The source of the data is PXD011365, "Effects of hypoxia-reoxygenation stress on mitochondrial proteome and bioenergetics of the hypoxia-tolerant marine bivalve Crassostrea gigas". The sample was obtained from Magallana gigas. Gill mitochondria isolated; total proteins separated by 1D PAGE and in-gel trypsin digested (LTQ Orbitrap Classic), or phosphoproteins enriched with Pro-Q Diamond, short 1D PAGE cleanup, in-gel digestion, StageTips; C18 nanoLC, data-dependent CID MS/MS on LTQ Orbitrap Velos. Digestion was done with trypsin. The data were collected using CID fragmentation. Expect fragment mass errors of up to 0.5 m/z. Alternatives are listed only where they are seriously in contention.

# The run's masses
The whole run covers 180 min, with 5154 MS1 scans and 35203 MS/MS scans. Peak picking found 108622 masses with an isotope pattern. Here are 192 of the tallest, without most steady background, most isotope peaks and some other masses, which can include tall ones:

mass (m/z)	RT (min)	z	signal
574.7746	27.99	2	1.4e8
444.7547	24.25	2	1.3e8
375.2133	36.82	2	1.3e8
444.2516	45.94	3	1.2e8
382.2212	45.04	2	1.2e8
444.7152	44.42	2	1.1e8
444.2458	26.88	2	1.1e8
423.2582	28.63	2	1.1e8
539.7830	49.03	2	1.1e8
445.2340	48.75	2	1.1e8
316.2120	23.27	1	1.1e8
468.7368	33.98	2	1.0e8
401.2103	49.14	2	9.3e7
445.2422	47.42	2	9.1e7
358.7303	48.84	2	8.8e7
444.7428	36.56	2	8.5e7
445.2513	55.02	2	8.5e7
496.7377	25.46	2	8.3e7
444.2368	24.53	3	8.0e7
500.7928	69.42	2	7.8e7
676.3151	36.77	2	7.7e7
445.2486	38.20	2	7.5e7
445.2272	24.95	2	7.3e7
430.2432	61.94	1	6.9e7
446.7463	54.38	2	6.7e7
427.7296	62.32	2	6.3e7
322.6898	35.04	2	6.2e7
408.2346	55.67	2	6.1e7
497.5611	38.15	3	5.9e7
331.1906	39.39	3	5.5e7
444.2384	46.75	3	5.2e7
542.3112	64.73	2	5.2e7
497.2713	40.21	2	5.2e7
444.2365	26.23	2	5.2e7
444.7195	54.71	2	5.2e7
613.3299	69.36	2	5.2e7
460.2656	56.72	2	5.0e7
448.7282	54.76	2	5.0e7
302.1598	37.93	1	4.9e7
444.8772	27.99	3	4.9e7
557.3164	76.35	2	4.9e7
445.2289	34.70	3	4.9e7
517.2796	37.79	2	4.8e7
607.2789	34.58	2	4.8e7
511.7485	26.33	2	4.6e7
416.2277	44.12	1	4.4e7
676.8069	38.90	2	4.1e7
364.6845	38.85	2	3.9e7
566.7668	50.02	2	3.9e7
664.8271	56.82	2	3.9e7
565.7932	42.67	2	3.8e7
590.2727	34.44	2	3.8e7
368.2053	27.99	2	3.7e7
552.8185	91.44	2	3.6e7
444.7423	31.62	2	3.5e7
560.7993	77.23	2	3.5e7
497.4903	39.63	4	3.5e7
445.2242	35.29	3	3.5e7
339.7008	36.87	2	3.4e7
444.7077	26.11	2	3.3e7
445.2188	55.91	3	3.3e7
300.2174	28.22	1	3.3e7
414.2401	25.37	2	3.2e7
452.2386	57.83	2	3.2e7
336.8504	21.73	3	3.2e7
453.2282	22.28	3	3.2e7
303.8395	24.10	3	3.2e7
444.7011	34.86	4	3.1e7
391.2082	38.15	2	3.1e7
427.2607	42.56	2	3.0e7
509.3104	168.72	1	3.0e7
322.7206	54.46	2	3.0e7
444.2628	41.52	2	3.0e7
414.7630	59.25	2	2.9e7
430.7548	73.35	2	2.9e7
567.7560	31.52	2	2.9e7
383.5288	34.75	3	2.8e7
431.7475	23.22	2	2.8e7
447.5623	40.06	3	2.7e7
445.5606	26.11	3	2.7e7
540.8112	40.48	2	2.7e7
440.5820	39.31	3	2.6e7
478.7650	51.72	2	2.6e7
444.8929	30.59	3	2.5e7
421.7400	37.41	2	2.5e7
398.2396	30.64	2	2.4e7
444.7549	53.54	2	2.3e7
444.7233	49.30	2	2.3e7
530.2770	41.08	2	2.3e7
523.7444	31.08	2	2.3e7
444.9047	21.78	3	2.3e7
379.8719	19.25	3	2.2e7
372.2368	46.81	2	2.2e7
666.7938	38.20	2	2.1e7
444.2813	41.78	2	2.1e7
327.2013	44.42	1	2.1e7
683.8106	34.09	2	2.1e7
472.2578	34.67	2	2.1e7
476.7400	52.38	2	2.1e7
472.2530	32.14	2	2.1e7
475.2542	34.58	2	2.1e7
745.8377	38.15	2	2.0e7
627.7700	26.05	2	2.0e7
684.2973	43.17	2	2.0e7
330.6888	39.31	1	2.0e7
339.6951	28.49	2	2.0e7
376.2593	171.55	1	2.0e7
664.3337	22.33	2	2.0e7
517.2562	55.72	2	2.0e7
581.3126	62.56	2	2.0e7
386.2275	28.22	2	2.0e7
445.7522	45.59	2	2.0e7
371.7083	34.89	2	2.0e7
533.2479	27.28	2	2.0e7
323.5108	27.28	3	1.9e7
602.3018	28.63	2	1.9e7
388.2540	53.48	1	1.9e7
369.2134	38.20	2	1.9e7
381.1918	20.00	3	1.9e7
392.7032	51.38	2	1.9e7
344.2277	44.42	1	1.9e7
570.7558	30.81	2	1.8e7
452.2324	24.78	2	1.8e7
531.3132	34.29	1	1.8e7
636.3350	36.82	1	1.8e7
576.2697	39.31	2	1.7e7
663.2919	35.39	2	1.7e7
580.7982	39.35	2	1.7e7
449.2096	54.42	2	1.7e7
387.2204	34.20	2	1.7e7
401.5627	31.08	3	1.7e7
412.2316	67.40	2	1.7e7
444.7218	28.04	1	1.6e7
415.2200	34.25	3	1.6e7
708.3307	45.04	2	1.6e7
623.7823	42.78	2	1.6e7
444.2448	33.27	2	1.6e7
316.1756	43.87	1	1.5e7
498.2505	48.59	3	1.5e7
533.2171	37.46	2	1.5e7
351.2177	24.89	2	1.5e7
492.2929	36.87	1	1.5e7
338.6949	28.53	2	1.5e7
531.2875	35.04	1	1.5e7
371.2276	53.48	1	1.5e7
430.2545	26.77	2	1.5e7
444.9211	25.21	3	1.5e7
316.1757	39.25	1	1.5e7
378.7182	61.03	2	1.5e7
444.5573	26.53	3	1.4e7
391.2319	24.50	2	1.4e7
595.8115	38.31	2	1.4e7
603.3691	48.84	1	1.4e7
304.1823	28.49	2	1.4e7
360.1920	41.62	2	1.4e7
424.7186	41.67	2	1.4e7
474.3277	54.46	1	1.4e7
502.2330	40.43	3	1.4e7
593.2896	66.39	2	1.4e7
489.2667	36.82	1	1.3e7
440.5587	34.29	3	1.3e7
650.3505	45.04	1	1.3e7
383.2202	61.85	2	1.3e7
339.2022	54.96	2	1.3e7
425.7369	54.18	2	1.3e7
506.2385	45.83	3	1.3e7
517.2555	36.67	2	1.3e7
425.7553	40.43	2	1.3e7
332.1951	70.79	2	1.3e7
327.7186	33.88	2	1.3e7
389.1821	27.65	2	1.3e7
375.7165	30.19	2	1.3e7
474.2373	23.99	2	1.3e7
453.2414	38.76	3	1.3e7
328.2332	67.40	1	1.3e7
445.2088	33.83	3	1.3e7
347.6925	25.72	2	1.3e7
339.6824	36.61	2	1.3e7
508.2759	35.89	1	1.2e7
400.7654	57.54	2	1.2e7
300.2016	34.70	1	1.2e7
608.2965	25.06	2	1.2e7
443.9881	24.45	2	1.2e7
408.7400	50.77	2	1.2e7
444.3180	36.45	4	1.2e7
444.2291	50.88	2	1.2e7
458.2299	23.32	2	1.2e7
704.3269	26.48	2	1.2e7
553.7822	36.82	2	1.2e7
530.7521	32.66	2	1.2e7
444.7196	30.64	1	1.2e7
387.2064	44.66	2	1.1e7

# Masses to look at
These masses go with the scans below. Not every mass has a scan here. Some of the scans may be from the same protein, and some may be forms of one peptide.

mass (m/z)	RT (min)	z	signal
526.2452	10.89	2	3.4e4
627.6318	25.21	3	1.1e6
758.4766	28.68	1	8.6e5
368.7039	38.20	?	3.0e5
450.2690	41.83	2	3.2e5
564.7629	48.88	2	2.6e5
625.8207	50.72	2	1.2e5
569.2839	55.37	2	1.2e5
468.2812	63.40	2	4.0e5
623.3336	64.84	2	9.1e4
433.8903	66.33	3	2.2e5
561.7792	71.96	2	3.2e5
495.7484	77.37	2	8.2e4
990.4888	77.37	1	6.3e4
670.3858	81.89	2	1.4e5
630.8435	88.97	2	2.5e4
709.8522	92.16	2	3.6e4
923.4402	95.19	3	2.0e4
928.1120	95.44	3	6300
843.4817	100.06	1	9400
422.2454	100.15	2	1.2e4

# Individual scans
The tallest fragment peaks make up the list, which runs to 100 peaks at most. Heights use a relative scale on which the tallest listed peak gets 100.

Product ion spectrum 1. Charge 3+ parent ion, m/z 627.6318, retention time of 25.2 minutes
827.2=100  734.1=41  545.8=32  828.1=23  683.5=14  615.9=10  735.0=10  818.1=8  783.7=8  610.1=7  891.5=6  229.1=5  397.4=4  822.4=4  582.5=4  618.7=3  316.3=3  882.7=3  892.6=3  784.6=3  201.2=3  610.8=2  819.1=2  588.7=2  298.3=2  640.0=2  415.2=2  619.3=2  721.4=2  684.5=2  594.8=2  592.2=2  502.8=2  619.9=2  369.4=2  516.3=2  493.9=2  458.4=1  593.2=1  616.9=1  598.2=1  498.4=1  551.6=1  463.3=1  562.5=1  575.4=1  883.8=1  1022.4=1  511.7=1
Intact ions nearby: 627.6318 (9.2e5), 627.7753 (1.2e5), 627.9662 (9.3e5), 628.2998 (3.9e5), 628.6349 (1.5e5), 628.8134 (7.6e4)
Possible peptides:
#1 VESVTSDTGATSGEEGKAR (prob. 99%)
Fragment matches: 201.2 -> a2 | 298.3 -> b3-H2O | 316.3 -> b3 | 397.4 -> b4-H2O | 415.2 -> b4 | 545.8 -> y17-H2O(3+) | 582.5 -> y12(2+) | 594.8 -> y18(3+) | 640.0 -> y13(2+) | 683.5 -> y14(2+) | 734.1 -> y15(2+) | 783.7 -> y16(2+) | 818.1 -> y17-H2O(2+) or b17(2+) | 827.2 -> y17(2+) | 891.5 -> y18(2+)

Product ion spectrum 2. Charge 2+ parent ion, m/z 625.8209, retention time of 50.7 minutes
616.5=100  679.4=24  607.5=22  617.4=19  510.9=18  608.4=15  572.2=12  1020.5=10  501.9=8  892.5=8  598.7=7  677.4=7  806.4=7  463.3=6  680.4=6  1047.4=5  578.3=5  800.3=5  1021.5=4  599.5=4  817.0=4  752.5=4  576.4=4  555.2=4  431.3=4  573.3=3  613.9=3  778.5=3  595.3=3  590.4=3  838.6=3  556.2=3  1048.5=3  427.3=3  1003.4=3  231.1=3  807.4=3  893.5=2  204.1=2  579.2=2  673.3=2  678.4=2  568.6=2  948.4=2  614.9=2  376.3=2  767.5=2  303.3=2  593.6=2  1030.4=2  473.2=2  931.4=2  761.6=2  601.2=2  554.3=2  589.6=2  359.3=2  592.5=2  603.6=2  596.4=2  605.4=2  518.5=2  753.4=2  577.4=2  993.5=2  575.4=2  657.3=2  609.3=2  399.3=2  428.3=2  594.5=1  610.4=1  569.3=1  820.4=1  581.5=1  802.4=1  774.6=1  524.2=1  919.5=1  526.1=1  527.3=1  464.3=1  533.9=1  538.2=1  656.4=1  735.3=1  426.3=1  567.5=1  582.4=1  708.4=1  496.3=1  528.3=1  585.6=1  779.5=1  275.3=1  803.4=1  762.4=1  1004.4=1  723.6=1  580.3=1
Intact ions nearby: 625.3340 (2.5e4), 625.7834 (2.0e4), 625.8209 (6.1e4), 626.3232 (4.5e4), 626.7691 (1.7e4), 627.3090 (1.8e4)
Possible peptides:
#1 TEQNVTFQVGK (prob. 99%)
Fragment matches: 204.1 -> y2 | 231.1 -> b2 | 431.3 -> y4 | 510.9 -> y9(2+) | 555.2 -> b5-NH3 | 572.2 -> b5 | 573.3 -> b5+i | 578.3 -> y5 | 579.2 -> y5+i | 616.5 -> prec-H2O(2+) | 673.3 -> b6 | 679.4 -> y6 | 680.4 -> y6+i | 778.5 -> y7 | 779.5 -> y7+i | 892.5 -> y8 | 893.5 -> y8+i | 948.4 -> b8 | 1003.4 -> y9-NH3 | 1004.4 -> y9-NH3+i | 1020.5 -> y9 | 1021.5 -> y9+i | 1047.4 -> b9 | 1048.5 -> b9+i

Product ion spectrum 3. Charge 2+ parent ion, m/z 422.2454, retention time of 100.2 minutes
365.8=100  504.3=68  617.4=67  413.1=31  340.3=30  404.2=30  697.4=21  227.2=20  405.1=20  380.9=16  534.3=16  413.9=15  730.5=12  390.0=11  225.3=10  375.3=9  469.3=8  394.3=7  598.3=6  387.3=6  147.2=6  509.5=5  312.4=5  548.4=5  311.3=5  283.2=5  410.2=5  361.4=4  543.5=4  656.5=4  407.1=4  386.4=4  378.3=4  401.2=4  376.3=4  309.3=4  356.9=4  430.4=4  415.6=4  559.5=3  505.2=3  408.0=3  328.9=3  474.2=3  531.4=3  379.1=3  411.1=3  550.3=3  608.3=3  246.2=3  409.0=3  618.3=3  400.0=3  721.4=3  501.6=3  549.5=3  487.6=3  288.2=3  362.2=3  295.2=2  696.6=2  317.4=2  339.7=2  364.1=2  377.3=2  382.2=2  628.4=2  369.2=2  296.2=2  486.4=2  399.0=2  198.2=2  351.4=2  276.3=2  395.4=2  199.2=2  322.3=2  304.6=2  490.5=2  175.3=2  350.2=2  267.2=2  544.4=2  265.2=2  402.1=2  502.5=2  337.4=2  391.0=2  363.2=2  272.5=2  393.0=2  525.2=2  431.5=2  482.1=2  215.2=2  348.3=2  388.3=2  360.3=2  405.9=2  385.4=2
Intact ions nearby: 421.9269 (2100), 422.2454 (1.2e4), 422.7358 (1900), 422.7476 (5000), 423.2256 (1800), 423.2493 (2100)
Possible peptides:
#1 (ac)-ALLEEVK (prob. 98%)
Fragment matches: 147.2 -> y1 | 227.2 -> b2 | 246.2 -> y2 | 340.3 -> b3 | 365.8 -> y6(2+) | 375.3 -> y3 | 413.1 -> prec-H2O(2+) | 469.3 -> b4 | 504.3 -> y4 | 505.2 -> y4+i | 598.3 -> b5 | 617.4 -> y5 | 618.3 -> y5+i | 697.4 -> b6 | 730.5 -> y6

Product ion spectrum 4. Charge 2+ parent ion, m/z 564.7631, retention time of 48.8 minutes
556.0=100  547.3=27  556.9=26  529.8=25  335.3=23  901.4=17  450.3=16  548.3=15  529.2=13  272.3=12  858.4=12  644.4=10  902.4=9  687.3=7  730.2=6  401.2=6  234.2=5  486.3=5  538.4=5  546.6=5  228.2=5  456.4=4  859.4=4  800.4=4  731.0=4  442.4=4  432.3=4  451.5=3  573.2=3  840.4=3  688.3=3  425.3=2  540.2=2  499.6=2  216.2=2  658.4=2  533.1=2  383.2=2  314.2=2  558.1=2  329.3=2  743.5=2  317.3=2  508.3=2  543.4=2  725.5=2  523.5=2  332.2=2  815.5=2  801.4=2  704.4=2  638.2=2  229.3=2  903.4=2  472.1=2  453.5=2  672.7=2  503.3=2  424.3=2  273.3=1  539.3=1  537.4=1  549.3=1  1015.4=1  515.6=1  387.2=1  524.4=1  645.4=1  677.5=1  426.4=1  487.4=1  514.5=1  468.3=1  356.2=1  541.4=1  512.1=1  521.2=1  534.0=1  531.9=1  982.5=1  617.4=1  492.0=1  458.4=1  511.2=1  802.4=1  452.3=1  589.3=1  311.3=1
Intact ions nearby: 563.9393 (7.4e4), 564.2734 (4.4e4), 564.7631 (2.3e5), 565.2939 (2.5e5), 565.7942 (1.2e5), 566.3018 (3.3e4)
Possible peptides:
#1 LNTIM(ox)DYDK (prob. 98%)
Fragment matches: 228.2 -> b2 | 335.3 -> y5-H2O(2+) | 540.2 -> y4 | 556.0 -> prec-H2O(2+) | 800.4 -> y6 | 801.4 -> y6+i | 901.4 -> y7 | 902.4 -> y7+i

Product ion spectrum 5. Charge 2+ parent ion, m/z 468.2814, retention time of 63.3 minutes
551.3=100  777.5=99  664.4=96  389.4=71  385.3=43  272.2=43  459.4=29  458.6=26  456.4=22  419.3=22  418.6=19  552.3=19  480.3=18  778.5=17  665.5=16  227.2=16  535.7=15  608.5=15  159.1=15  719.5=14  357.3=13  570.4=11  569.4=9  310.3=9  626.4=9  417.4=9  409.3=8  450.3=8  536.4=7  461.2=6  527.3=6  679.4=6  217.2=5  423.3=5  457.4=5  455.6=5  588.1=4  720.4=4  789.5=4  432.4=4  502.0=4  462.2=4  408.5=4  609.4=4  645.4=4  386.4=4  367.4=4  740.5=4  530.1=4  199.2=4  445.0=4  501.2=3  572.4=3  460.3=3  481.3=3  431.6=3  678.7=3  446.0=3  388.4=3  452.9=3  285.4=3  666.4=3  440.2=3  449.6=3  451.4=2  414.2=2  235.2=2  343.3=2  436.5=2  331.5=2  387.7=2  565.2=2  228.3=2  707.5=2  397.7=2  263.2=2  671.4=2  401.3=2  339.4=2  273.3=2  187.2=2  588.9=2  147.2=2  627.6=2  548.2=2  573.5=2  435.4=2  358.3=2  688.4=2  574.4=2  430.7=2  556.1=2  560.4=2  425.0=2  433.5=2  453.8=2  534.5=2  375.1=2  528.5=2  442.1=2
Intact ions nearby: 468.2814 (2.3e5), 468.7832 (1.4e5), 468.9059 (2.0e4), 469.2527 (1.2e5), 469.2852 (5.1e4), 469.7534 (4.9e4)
Possible peptides:
#1 SALIAAVYK (prob. 99%)
Fragment matches: 147.2 -> y1 | 159.1 -> b2 | 272.2 -> b3 | 310.3 -> y2 | 357.3 -> a4 | 385.3 -> b4 | 386.4 -> b4+i | 389.4 -> y7(2+) | 409.3 -> y3 | 456.4 -> b5 | 457.4 -> b5+i | 459.4 -> prec-H2O(2+) | 480.3 -> y4 | 481.3 -> y4+i | 527.3 -> b6 | 528.5 -> b6+i | 551.3 -> y5 | 552.3 -> y5+i | 626.4 -> b7 | 627.6 -> b7+i | 664.4 -> y6 | 665.5 -> y6+i | 777.5 -> y7 | 778.5 -> y7+i | 789.5 -> b8

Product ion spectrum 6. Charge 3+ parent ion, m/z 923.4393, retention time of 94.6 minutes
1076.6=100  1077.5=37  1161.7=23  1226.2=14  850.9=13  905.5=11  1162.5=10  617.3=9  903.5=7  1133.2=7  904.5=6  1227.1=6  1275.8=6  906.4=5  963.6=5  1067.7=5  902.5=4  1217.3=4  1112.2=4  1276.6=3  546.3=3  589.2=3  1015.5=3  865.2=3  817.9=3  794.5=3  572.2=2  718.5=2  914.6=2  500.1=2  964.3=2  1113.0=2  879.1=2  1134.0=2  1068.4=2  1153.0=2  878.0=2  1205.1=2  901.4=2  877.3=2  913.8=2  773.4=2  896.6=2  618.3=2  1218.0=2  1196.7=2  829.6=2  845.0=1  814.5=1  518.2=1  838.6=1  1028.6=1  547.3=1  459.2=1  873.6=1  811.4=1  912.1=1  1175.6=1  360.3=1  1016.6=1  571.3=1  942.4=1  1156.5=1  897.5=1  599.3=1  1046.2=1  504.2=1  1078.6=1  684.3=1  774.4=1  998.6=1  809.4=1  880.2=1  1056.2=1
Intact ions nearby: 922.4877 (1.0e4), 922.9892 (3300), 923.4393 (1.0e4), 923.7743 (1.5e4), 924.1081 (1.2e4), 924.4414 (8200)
Possible peptides:
#1 AFVEGLPEGLQHEC(cam)GEGGQNLSVGQR (prob. 50%)
#2 AFVEGLPEGIQHEC(cam)GEGGQNLSVGQR (prob. 50%)
Fragment matches for the leading candidate: 546.3 -> y5 | 547.3 -> y5+i | 617.3 -> b6 | 618.3 -> b6+i | 817.9 -> y23(3+) | 850.9 -> y24(3+) | 905.5 -> b17(2+) | 963.6 -> y18(2+) | 1015.5 -> y10 | 1016.6 -> y10+i | 1076.6 -> y20(2+) | 1112.2 -> b21(2+) | 1133.2 -> y21(2+) | 1161.7 -> y22(2+) | 1226.2 -> y23(2+) | 1275.8 -> y24(2+)

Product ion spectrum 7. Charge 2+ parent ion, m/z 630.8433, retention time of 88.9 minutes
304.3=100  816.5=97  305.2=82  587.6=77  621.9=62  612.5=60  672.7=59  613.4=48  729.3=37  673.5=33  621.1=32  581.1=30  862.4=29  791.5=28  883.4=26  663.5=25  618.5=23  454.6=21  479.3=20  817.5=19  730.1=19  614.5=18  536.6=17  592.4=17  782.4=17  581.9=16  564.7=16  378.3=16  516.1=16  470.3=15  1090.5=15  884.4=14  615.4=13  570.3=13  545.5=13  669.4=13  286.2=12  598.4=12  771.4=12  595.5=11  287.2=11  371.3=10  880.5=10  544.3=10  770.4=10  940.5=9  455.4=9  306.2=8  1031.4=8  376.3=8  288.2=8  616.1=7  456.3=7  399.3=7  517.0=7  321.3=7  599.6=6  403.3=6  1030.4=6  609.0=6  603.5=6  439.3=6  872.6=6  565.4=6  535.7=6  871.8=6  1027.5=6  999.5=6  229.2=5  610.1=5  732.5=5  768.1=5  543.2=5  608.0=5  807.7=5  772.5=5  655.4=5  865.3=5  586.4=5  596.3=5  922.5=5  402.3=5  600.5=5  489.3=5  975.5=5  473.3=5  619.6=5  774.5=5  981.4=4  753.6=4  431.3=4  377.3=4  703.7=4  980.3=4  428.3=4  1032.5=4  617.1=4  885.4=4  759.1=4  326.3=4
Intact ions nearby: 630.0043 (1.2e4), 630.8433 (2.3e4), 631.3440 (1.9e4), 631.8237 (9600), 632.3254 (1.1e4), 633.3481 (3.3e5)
Possible peptides:
#1 AVDLAQALTGSSK (prob. 99%)
Fragment matches: 286.2 -> b3 | 321.3 -> y3 | 371.3 -> a4 | 378.3 -> y4 | 399.3 -> b4 | 470.3 -> b5 | 479.3 -> y5 | 592.4 -> y6 | 595.5 -> y12(2+) | 598.4 -> b6 | 621.9 -> prec-H2O(2+) | 663.5 -> y7 | 669.4 -> b7 | 774.5 -> y8-NH3 | 782.4 -> b8 | 791.5 -> y8 | 862.4 -> y9 | 883.4 -> b9 | 884.4 -> b9+i | 922.5 -> b10-H2O | 940.5 -> b10 | 975.5 -> y10 | 1027.5 -> b11 | 1090.5 -> y11

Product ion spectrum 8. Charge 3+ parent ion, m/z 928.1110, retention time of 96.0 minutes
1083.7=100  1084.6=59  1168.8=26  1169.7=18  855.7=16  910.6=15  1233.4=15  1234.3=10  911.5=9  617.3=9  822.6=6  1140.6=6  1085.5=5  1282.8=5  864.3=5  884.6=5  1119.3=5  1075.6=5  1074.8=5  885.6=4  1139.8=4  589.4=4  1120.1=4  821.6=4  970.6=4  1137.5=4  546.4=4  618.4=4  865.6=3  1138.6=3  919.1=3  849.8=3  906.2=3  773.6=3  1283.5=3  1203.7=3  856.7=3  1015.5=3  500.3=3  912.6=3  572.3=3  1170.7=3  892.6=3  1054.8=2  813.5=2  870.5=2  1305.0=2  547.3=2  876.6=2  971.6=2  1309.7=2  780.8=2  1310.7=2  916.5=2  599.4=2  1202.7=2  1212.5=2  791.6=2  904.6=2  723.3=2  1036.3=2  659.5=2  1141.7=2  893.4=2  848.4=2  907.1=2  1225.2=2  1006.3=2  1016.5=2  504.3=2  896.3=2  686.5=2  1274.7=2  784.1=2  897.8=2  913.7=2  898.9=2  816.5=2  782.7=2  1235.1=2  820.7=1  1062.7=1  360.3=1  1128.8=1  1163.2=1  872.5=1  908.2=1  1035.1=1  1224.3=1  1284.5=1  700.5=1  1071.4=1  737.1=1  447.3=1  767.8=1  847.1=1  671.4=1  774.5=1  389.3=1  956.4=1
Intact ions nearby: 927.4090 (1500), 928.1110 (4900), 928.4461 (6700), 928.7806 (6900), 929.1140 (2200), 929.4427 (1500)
Possible peptides:
#1 AFVEGLPEGLQHEC(pam)GEGGQNLSVGQR (prob. 35%)
#2 AFVEGLPEGIQHEC(pam)GEGGQNLSVGQR (prob. 35%)
Fragment matches for the leading candidate: 546.4 -> y5 | 599.4 -> b6-H2O | 617.3 -> b6 | 618.4 -> b6+i | 821.6 -> y15(2+) | 855.7 -> y24(3+) | 970.6 -> y18(2+) | 1015.5 -> y10 | 1016.5 -> y10+i | 1083.7 -> y20(2+) | 1119.3 -> b21(2+) | 1168.8 -> y22(2+) | 1233.4 -> y23(2+) | 1282.8 -> y24(2+)

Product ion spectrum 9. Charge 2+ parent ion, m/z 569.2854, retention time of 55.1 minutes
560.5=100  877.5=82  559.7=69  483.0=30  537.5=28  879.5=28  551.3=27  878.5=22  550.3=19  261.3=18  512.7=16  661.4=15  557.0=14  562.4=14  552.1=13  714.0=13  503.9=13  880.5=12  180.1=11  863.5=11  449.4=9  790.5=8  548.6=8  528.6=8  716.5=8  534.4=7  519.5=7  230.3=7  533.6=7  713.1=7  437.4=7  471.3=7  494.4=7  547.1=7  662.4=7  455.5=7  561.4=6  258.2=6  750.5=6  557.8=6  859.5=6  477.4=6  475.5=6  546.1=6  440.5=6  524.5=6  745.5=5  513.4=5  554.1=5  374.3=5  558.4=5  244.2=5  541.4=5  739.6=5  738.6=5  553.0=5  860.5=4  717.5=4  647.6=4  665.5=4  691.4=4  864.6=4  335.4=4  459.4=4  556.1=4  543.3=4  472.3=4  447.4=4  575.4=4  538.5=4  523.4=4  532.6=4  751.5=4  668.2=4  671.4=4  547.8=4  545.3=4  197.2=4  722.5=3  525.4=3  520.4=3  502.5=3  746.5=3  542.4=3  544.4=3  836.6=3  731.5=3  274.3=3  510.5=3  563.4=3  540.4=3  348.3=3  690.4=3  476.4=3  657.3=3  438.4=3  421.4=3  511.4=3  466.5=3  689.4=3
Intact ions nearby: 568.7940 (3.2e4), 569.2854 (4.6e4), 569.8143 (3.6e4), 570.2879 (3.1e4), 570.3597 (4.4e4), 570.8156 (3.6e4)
Possible peptides:
#1 LM(ox)SEVLNGMK (prob. 99%)
Fragment matches: 261.3 -> b2 | 449.4 -> y4 | 503.9 -> y9-H2O(2+) | 560.5 -> prec-H2O(2+) | 562.4 -> y5 | 563.4 -> y5+i | 661.4 -> y6 | 662.4 -> y6+i | 671.4 -> b6-H2O | 689.4 -> b6 | 790.5 -> y7 | 859.5 -> y8-H2O | 877.5 -> y8 | 878.5 -> y8+i

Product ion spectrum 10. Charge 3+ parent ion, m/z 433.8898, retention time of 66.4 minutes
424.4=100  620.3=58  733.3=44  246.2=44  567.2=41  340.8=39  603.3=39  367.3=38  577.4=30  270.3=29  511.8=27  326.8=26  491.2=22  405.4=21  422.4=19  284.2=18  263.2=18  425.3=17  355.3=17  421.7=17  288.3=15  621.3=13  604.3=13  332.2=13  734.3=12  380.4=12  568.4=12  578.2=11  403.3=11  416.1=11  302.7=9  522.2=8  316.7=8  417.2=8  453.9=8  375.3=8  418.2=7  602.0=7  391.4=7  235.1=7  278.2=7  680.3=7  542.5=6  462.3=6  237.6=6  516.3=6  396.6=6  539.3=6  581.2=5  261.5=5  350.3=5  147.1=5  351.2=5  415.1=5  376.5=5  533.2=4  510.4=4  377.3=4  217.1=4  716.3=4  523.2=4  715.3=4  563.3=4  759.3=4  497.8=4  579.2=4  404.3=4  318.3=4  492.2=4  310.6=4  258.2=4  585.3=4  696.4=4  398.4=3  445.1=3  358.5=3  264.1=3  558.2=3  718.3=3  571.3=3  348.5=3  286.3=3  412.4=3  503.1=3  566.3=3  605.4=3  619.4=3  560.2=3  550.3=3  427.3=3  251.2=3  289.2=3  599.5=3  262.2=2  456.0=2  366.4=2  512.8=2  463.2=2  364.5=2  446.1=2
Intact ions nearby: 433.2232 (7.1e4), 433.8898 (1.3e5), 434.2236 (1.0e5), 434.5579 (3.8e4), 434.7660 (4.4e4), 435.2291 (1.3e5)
Possible peptides:
#1 LHNAMLENVMK (prob. 99%)
Fragment matches: 147.1 -> y1 | 246.2 -> y4(2+) | 251.2 -> b2 | 278.2 -> y2 | 284.2 -> b5(2+) | 340.8 -> b6(2+) | 367.3 -> y6(2+) | 405.4 -> b7(2+) | 491.2 -> y4 | 492.2 -> y4+i | 511.8 -> b9(2+) | 567.2 -> b5 | 568.4 -> b5+i | 577.4 -> b10(2+) | 620.3 -> y5 | 621.3 -> y5+i | 680.3 -> b6 | 733.3 -> y6 | 734.3 -> y6+i

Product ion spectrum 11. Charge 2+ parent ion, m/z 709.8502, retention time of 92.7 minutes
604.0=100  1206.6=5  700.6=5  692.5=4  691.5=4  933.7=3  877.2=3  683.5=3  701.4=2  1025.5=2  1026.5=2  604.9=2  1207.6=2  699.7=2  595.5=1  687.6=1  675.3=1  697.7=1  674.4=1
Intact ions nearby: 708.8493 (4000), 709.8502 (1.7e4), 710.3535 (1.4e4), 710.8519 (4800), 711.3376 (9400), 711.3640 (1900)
Possible peptides:
#1 VIPQFEEQWDK (prob. 60%)
Fragment matches: 604.0 -> y9(2+) | 1206.6 -> y9 | 1207.6 -> y9+i

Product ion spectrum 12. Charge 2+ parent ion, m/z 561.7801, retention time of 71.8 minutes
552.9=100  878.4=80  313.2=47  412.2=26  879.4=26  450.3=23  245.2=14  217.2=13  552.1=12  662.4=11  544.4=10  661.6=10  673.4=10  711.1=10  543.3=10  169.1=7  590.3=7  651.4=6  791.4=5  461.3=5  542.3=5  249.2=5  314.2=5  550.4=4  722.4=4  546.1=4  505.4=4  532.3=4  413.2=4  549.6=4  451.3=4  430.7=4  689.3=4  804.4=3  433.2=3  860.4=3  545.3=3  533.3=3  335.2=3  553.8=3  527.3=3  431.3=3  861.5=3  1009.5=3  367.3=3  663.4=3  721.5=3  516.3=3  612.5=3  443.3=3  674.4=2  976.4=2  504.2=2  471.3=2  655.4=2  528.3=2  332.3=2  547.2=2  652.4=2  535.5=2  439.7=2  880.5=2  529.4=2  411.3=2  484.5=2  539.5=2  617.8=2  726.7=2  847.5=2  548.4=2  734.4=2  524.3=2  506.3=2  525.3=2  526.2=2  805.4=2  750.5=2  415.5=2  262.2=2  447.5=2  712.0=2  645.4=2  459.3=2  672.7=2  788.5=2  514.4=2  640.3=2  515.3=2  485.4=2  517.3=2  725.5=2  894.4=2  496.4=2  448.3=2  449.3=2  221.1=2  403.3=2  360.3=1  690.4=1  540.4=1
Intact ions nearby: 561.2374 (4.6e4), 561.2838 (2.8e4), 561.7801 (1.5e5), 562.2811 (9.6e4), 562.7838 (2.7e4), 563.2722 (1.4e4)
Possible peptides:
#1 LMSEVLN(deam)GMK (prob. 99%)
Fragment matches: 217.2 -> a2 | 245.2 -> b2 | 332.3 -> b3 | 335.2 -> y3 | 443.3 -> b4-H2O | 450.3 -> y4 | 451.3 -> y4+i | 461.3 -> b4 | 532.3 -> a5 | 542.3 -> b5-H2O | 543.3 -> b5-NH3 | 552.9 -> prec-H2O(2+) | 655.4 -> b6-H2O | 662.4 -> y6 | 663.4 -> y6+i | 673.4 -> b6 | 674.4 -> b6+i | 791.4 -> y7 | 860.4 -> y8-H2O | 878.4 -> y8 | 879.4 -> y8+i | 976.4 -> b9 | 1009.5 -> y9

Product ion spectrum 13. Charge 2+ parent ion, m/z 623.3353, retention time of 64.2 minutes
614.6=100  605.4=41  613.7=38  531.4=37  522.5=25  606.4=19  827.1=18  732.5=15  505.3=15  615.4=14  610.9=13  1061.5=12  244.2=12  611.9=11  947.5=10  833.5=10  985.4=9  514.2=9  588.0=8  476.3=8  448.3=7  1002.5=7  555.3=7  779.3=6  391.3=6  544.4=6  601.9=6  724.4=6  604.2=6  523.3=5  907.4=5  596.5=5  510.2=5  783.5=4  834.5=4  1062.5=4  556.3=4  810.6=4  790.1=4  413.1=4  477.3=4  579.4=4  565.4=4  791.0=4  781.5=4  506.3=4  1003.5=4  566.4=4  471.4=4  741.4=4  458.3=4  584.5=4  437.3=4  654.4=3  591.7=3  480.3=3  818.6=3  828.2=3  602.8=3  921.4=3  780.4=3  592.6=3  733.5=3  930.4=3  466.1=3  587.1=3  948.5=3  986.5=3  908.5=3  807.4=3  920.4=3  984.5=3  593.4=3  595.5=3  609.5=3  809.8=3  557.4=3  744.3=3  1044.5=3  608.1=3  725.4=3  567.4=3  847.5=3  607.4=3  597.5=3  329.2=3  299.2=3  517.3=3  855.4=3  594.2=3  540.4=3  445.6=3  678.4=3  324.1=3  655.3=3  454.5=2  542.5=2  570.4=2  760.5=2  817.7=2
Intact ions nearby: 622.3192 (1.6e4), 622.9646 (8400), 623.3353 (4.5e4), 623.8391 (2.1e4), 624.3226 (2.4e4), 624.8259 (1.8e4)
Possible peptides:
#1 ALNNTNLGGFPK (prob. 99%)
Fragment matches: 244.2 -> y2 | 299.2 -> b3 | 391.3 -> y3 | 448.3 -> y4 | 505.3 -> y5 | 506.3 -> y5+i | 514.2 -> b5 | 522.5 -> y10-H2O(2+) | 531.4 -> y10(2+) | 614.6 -> prec-H2O(2+) | 724.4 -> b7-NH3 | 725.4 -> b7-NH3+i | 732.5 -> y7 | 733.5 -> y7+i | 741.4 -> b7 | 833.5 -> y8 | 834.5 -> y8+i | 855.4 -> b9 | 947.5 -> y9 | 948.5 -> y9+i | 984.5 -> b10-H2O | 985.4 -> b10-NH3 | 986.5 -> b10-NH3+i | 1002.5 -> b10 | 1003.5 -> b10+i | 1061.5 -> y10 | 1062.5 -> y10+i

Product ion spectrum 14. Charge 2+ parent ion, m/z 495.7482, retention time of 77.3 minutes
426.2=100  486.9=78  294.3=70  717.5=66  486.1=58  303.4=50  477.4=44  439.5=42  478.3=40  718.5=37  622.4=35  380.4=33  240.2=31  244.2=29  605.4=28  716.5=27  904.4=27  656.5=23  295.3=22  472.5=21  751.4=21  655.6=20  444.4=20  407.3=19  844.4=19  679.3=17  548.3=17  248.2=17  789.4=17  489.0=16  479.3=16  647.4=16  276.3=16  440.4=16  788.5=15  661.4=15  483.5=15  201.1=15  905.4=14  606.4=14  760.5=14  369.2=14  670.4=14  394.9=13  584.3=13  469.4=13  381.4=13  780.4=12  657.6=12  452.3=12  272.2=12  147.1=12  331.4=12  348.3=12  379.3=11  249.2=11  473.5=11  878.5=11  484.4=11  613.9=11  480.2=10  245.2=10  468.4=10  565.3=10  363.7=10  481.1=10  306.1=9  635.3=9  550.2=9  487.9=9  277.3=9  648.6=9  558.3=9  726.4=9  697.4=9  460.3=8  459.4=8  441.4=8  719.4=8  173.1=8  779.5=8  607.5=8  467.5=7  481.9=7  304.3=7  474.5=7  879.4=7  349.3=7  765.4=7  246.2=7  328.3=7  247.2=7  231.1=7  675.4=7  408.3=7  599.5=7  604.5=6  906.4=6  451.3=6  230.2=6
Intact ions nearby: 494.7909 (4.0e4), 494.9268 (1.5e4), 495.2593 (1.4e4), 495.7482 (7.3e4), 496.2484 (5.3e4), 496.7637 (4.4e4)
Possible peptides:
#1 (pyro)-QQEGASLFK (prob. 99%)
Fragment matches: 147.1 -> y1 | 240.2 -> b2 | 294.3 -> y2 | 369.2 -> b3 | 407.3 -> y3 | 426.2 -> b4 | 477.4 -> y4-NH3 | 486.9 -> prec-H2O(2+) | 565.3 -> y5 | 584.3 -> b6 | 604.5 -> y6-H2O | 605.4 -> y6-NH3 | 606.4 -> y6-NH3+i | 622.4 -> y6 | 697.4 -> b7 | 751.4 -> y7 | 844.4 -> b8

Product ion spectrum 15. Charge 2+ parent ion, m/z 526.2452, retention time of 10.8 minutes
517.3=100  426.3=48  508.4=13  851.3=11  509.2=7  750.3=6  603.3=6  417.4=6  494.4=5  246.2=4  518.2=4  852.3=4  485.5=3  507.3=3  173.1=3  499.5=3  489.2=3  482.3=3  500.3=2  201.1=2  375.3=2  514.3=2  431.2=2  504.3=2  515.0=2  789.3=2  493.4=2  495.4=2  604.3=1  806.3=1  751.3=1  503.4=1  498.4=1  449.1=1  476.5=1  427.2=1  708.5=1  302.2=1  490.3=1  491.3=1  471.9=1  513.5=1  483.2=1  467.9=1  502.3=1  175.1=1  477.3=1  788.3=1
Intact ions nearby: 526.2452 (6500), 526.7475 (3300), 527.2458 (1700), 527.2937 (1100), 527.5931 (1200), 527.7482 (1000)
Possible peptides:
#1 SLTM(ox)NNEAR (prob. 99%)
Fragment matches: 173.1 -> a2 | 201.1 -> b2 | 246.2 -> y2 | 375.3 -> y3 | 426.3 -> y7(2+) | 489.2 -> y4 | 517.3 -> prec-H2O(2+) | 603.3 -> y5 | 604.3 -> y5+i | 750.3 -> y6 | 751.3 -> y6+i | 851.3 -> y7 | 852.3 -> y7+i

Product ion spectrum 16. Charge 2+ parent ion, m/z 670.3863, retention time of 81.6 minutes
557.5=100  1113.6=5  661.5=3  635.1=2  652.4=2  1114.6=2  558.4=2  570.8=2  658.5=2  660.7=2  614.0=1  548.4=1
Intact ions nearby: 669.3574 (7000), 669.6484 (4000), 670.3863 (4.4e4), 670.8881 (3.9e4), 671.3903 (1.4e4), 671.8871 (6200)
Possible peptides:
#1 ILPGC(cam)TEPLLVK (prob. 60%)
Fragment matches: 557.5 -> y10(2+) | 661.5 -> prec-H2O(2+) | 1113.6 -> y10 | 1114.6 -> y10+i

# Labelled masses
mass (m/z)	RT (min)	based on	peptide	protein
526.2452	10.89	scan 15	SLTM(ox)NNEAR	ABC-type glutathione-S-conjugate transporter (K1PDM7)
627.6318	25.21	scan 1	VESVTSDTGATSGEEGKAR	ABC-type glutathione-S-conjugate transporter (K1PDM7)
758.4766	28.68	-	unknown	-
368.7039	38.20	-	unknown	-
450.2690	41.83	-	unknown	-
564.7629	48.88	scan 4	LNTIM(ox)DYDK	ABC-type glutathione-S-conjugate transporter (K1PDM7)
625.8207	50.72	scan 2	TEQNVTFQVGK	ABC-type glutathione-S-conjugate transporter (K1PDM7)
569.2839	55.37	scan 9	LM(ox)SEVLNGMK	ABC-type glutathione-S-conjugate transporter (K1PDM7)
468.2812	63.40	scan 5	SALIAAVYK	ABC-type glutathione-S-conjugate transporter (K1PDM7)
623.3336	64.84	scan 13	ALNNTNLGGFPK	ATP synthase subunit f, mitochondrial (A0A8W8NDX9)
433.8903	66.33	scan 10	LHNAMLENVMK	ABC-type glutathione-S-conjugate transporter (K1PDM7)
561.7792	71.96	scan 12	LMSEVLN(deam)GMK	ABC-type glutathione-S-conjugate transporter (K1PDM7)
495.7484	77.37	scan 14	(pyro)-QQEGASLFK	ABC-type glutathione-S-conjugate transporter (K1PDM7)
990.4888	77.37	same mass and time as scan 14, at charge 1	(pyro)-QQEGASLFK	ABC-type glutathione-S-conjugate transporter (K1PDM7)
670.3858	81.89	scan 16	ILPGC(cam)TEPLLVK (uncertain)	RRM domain-containing protein (A0A8W8MAC6), if the peptide is right
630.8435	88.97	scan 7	AVDLAQALTGSSK	Aminomethyltransferase (A0A8W8M088)
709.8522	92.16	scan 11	VIPQFEEQWDK (uncertain)	ABC-type glutathione-S-conjugate transporter (K1PDM7), if the peptide is right
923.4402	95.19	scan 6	AFVEGLPEGLQHEC(cam)GEGGQNLSVGQR (I or L uncertain)	ABC-type glutathione-S-conjugate transporter (K1PDM7)
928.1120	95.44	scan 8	AFVEGLPEGLQHEC(pam)GEGGQNLSVGQR (only a guess)	ABC-type glutathione-S-conjugate transporter (K1PDM7), if the peptide is right
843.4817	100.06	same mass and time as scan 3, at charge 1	(ac)-ALLEEVK	Tudor domain-containing protein 7 (K1QZD2)
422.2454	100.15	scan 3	(ac)-ALLEEVK	Tudor domain-containing protein 7 (K1QZD2)

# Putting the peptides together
- Scans 1, 2, 4, 5, 6, 9, 10, 12, 14 and 15: 9 peptides of ABC-type glutathione-S-conjugate transporter (CGI_10008106, K1PDM7, Magallana gigas). These scans cover residues 262-272, 306-314, 400-408, 410-418, 507-516, 893-911, 1066-1076, 1427-1452 and 1505-1513 of its 1549 residues. Scans 8 and 11 may belong here too.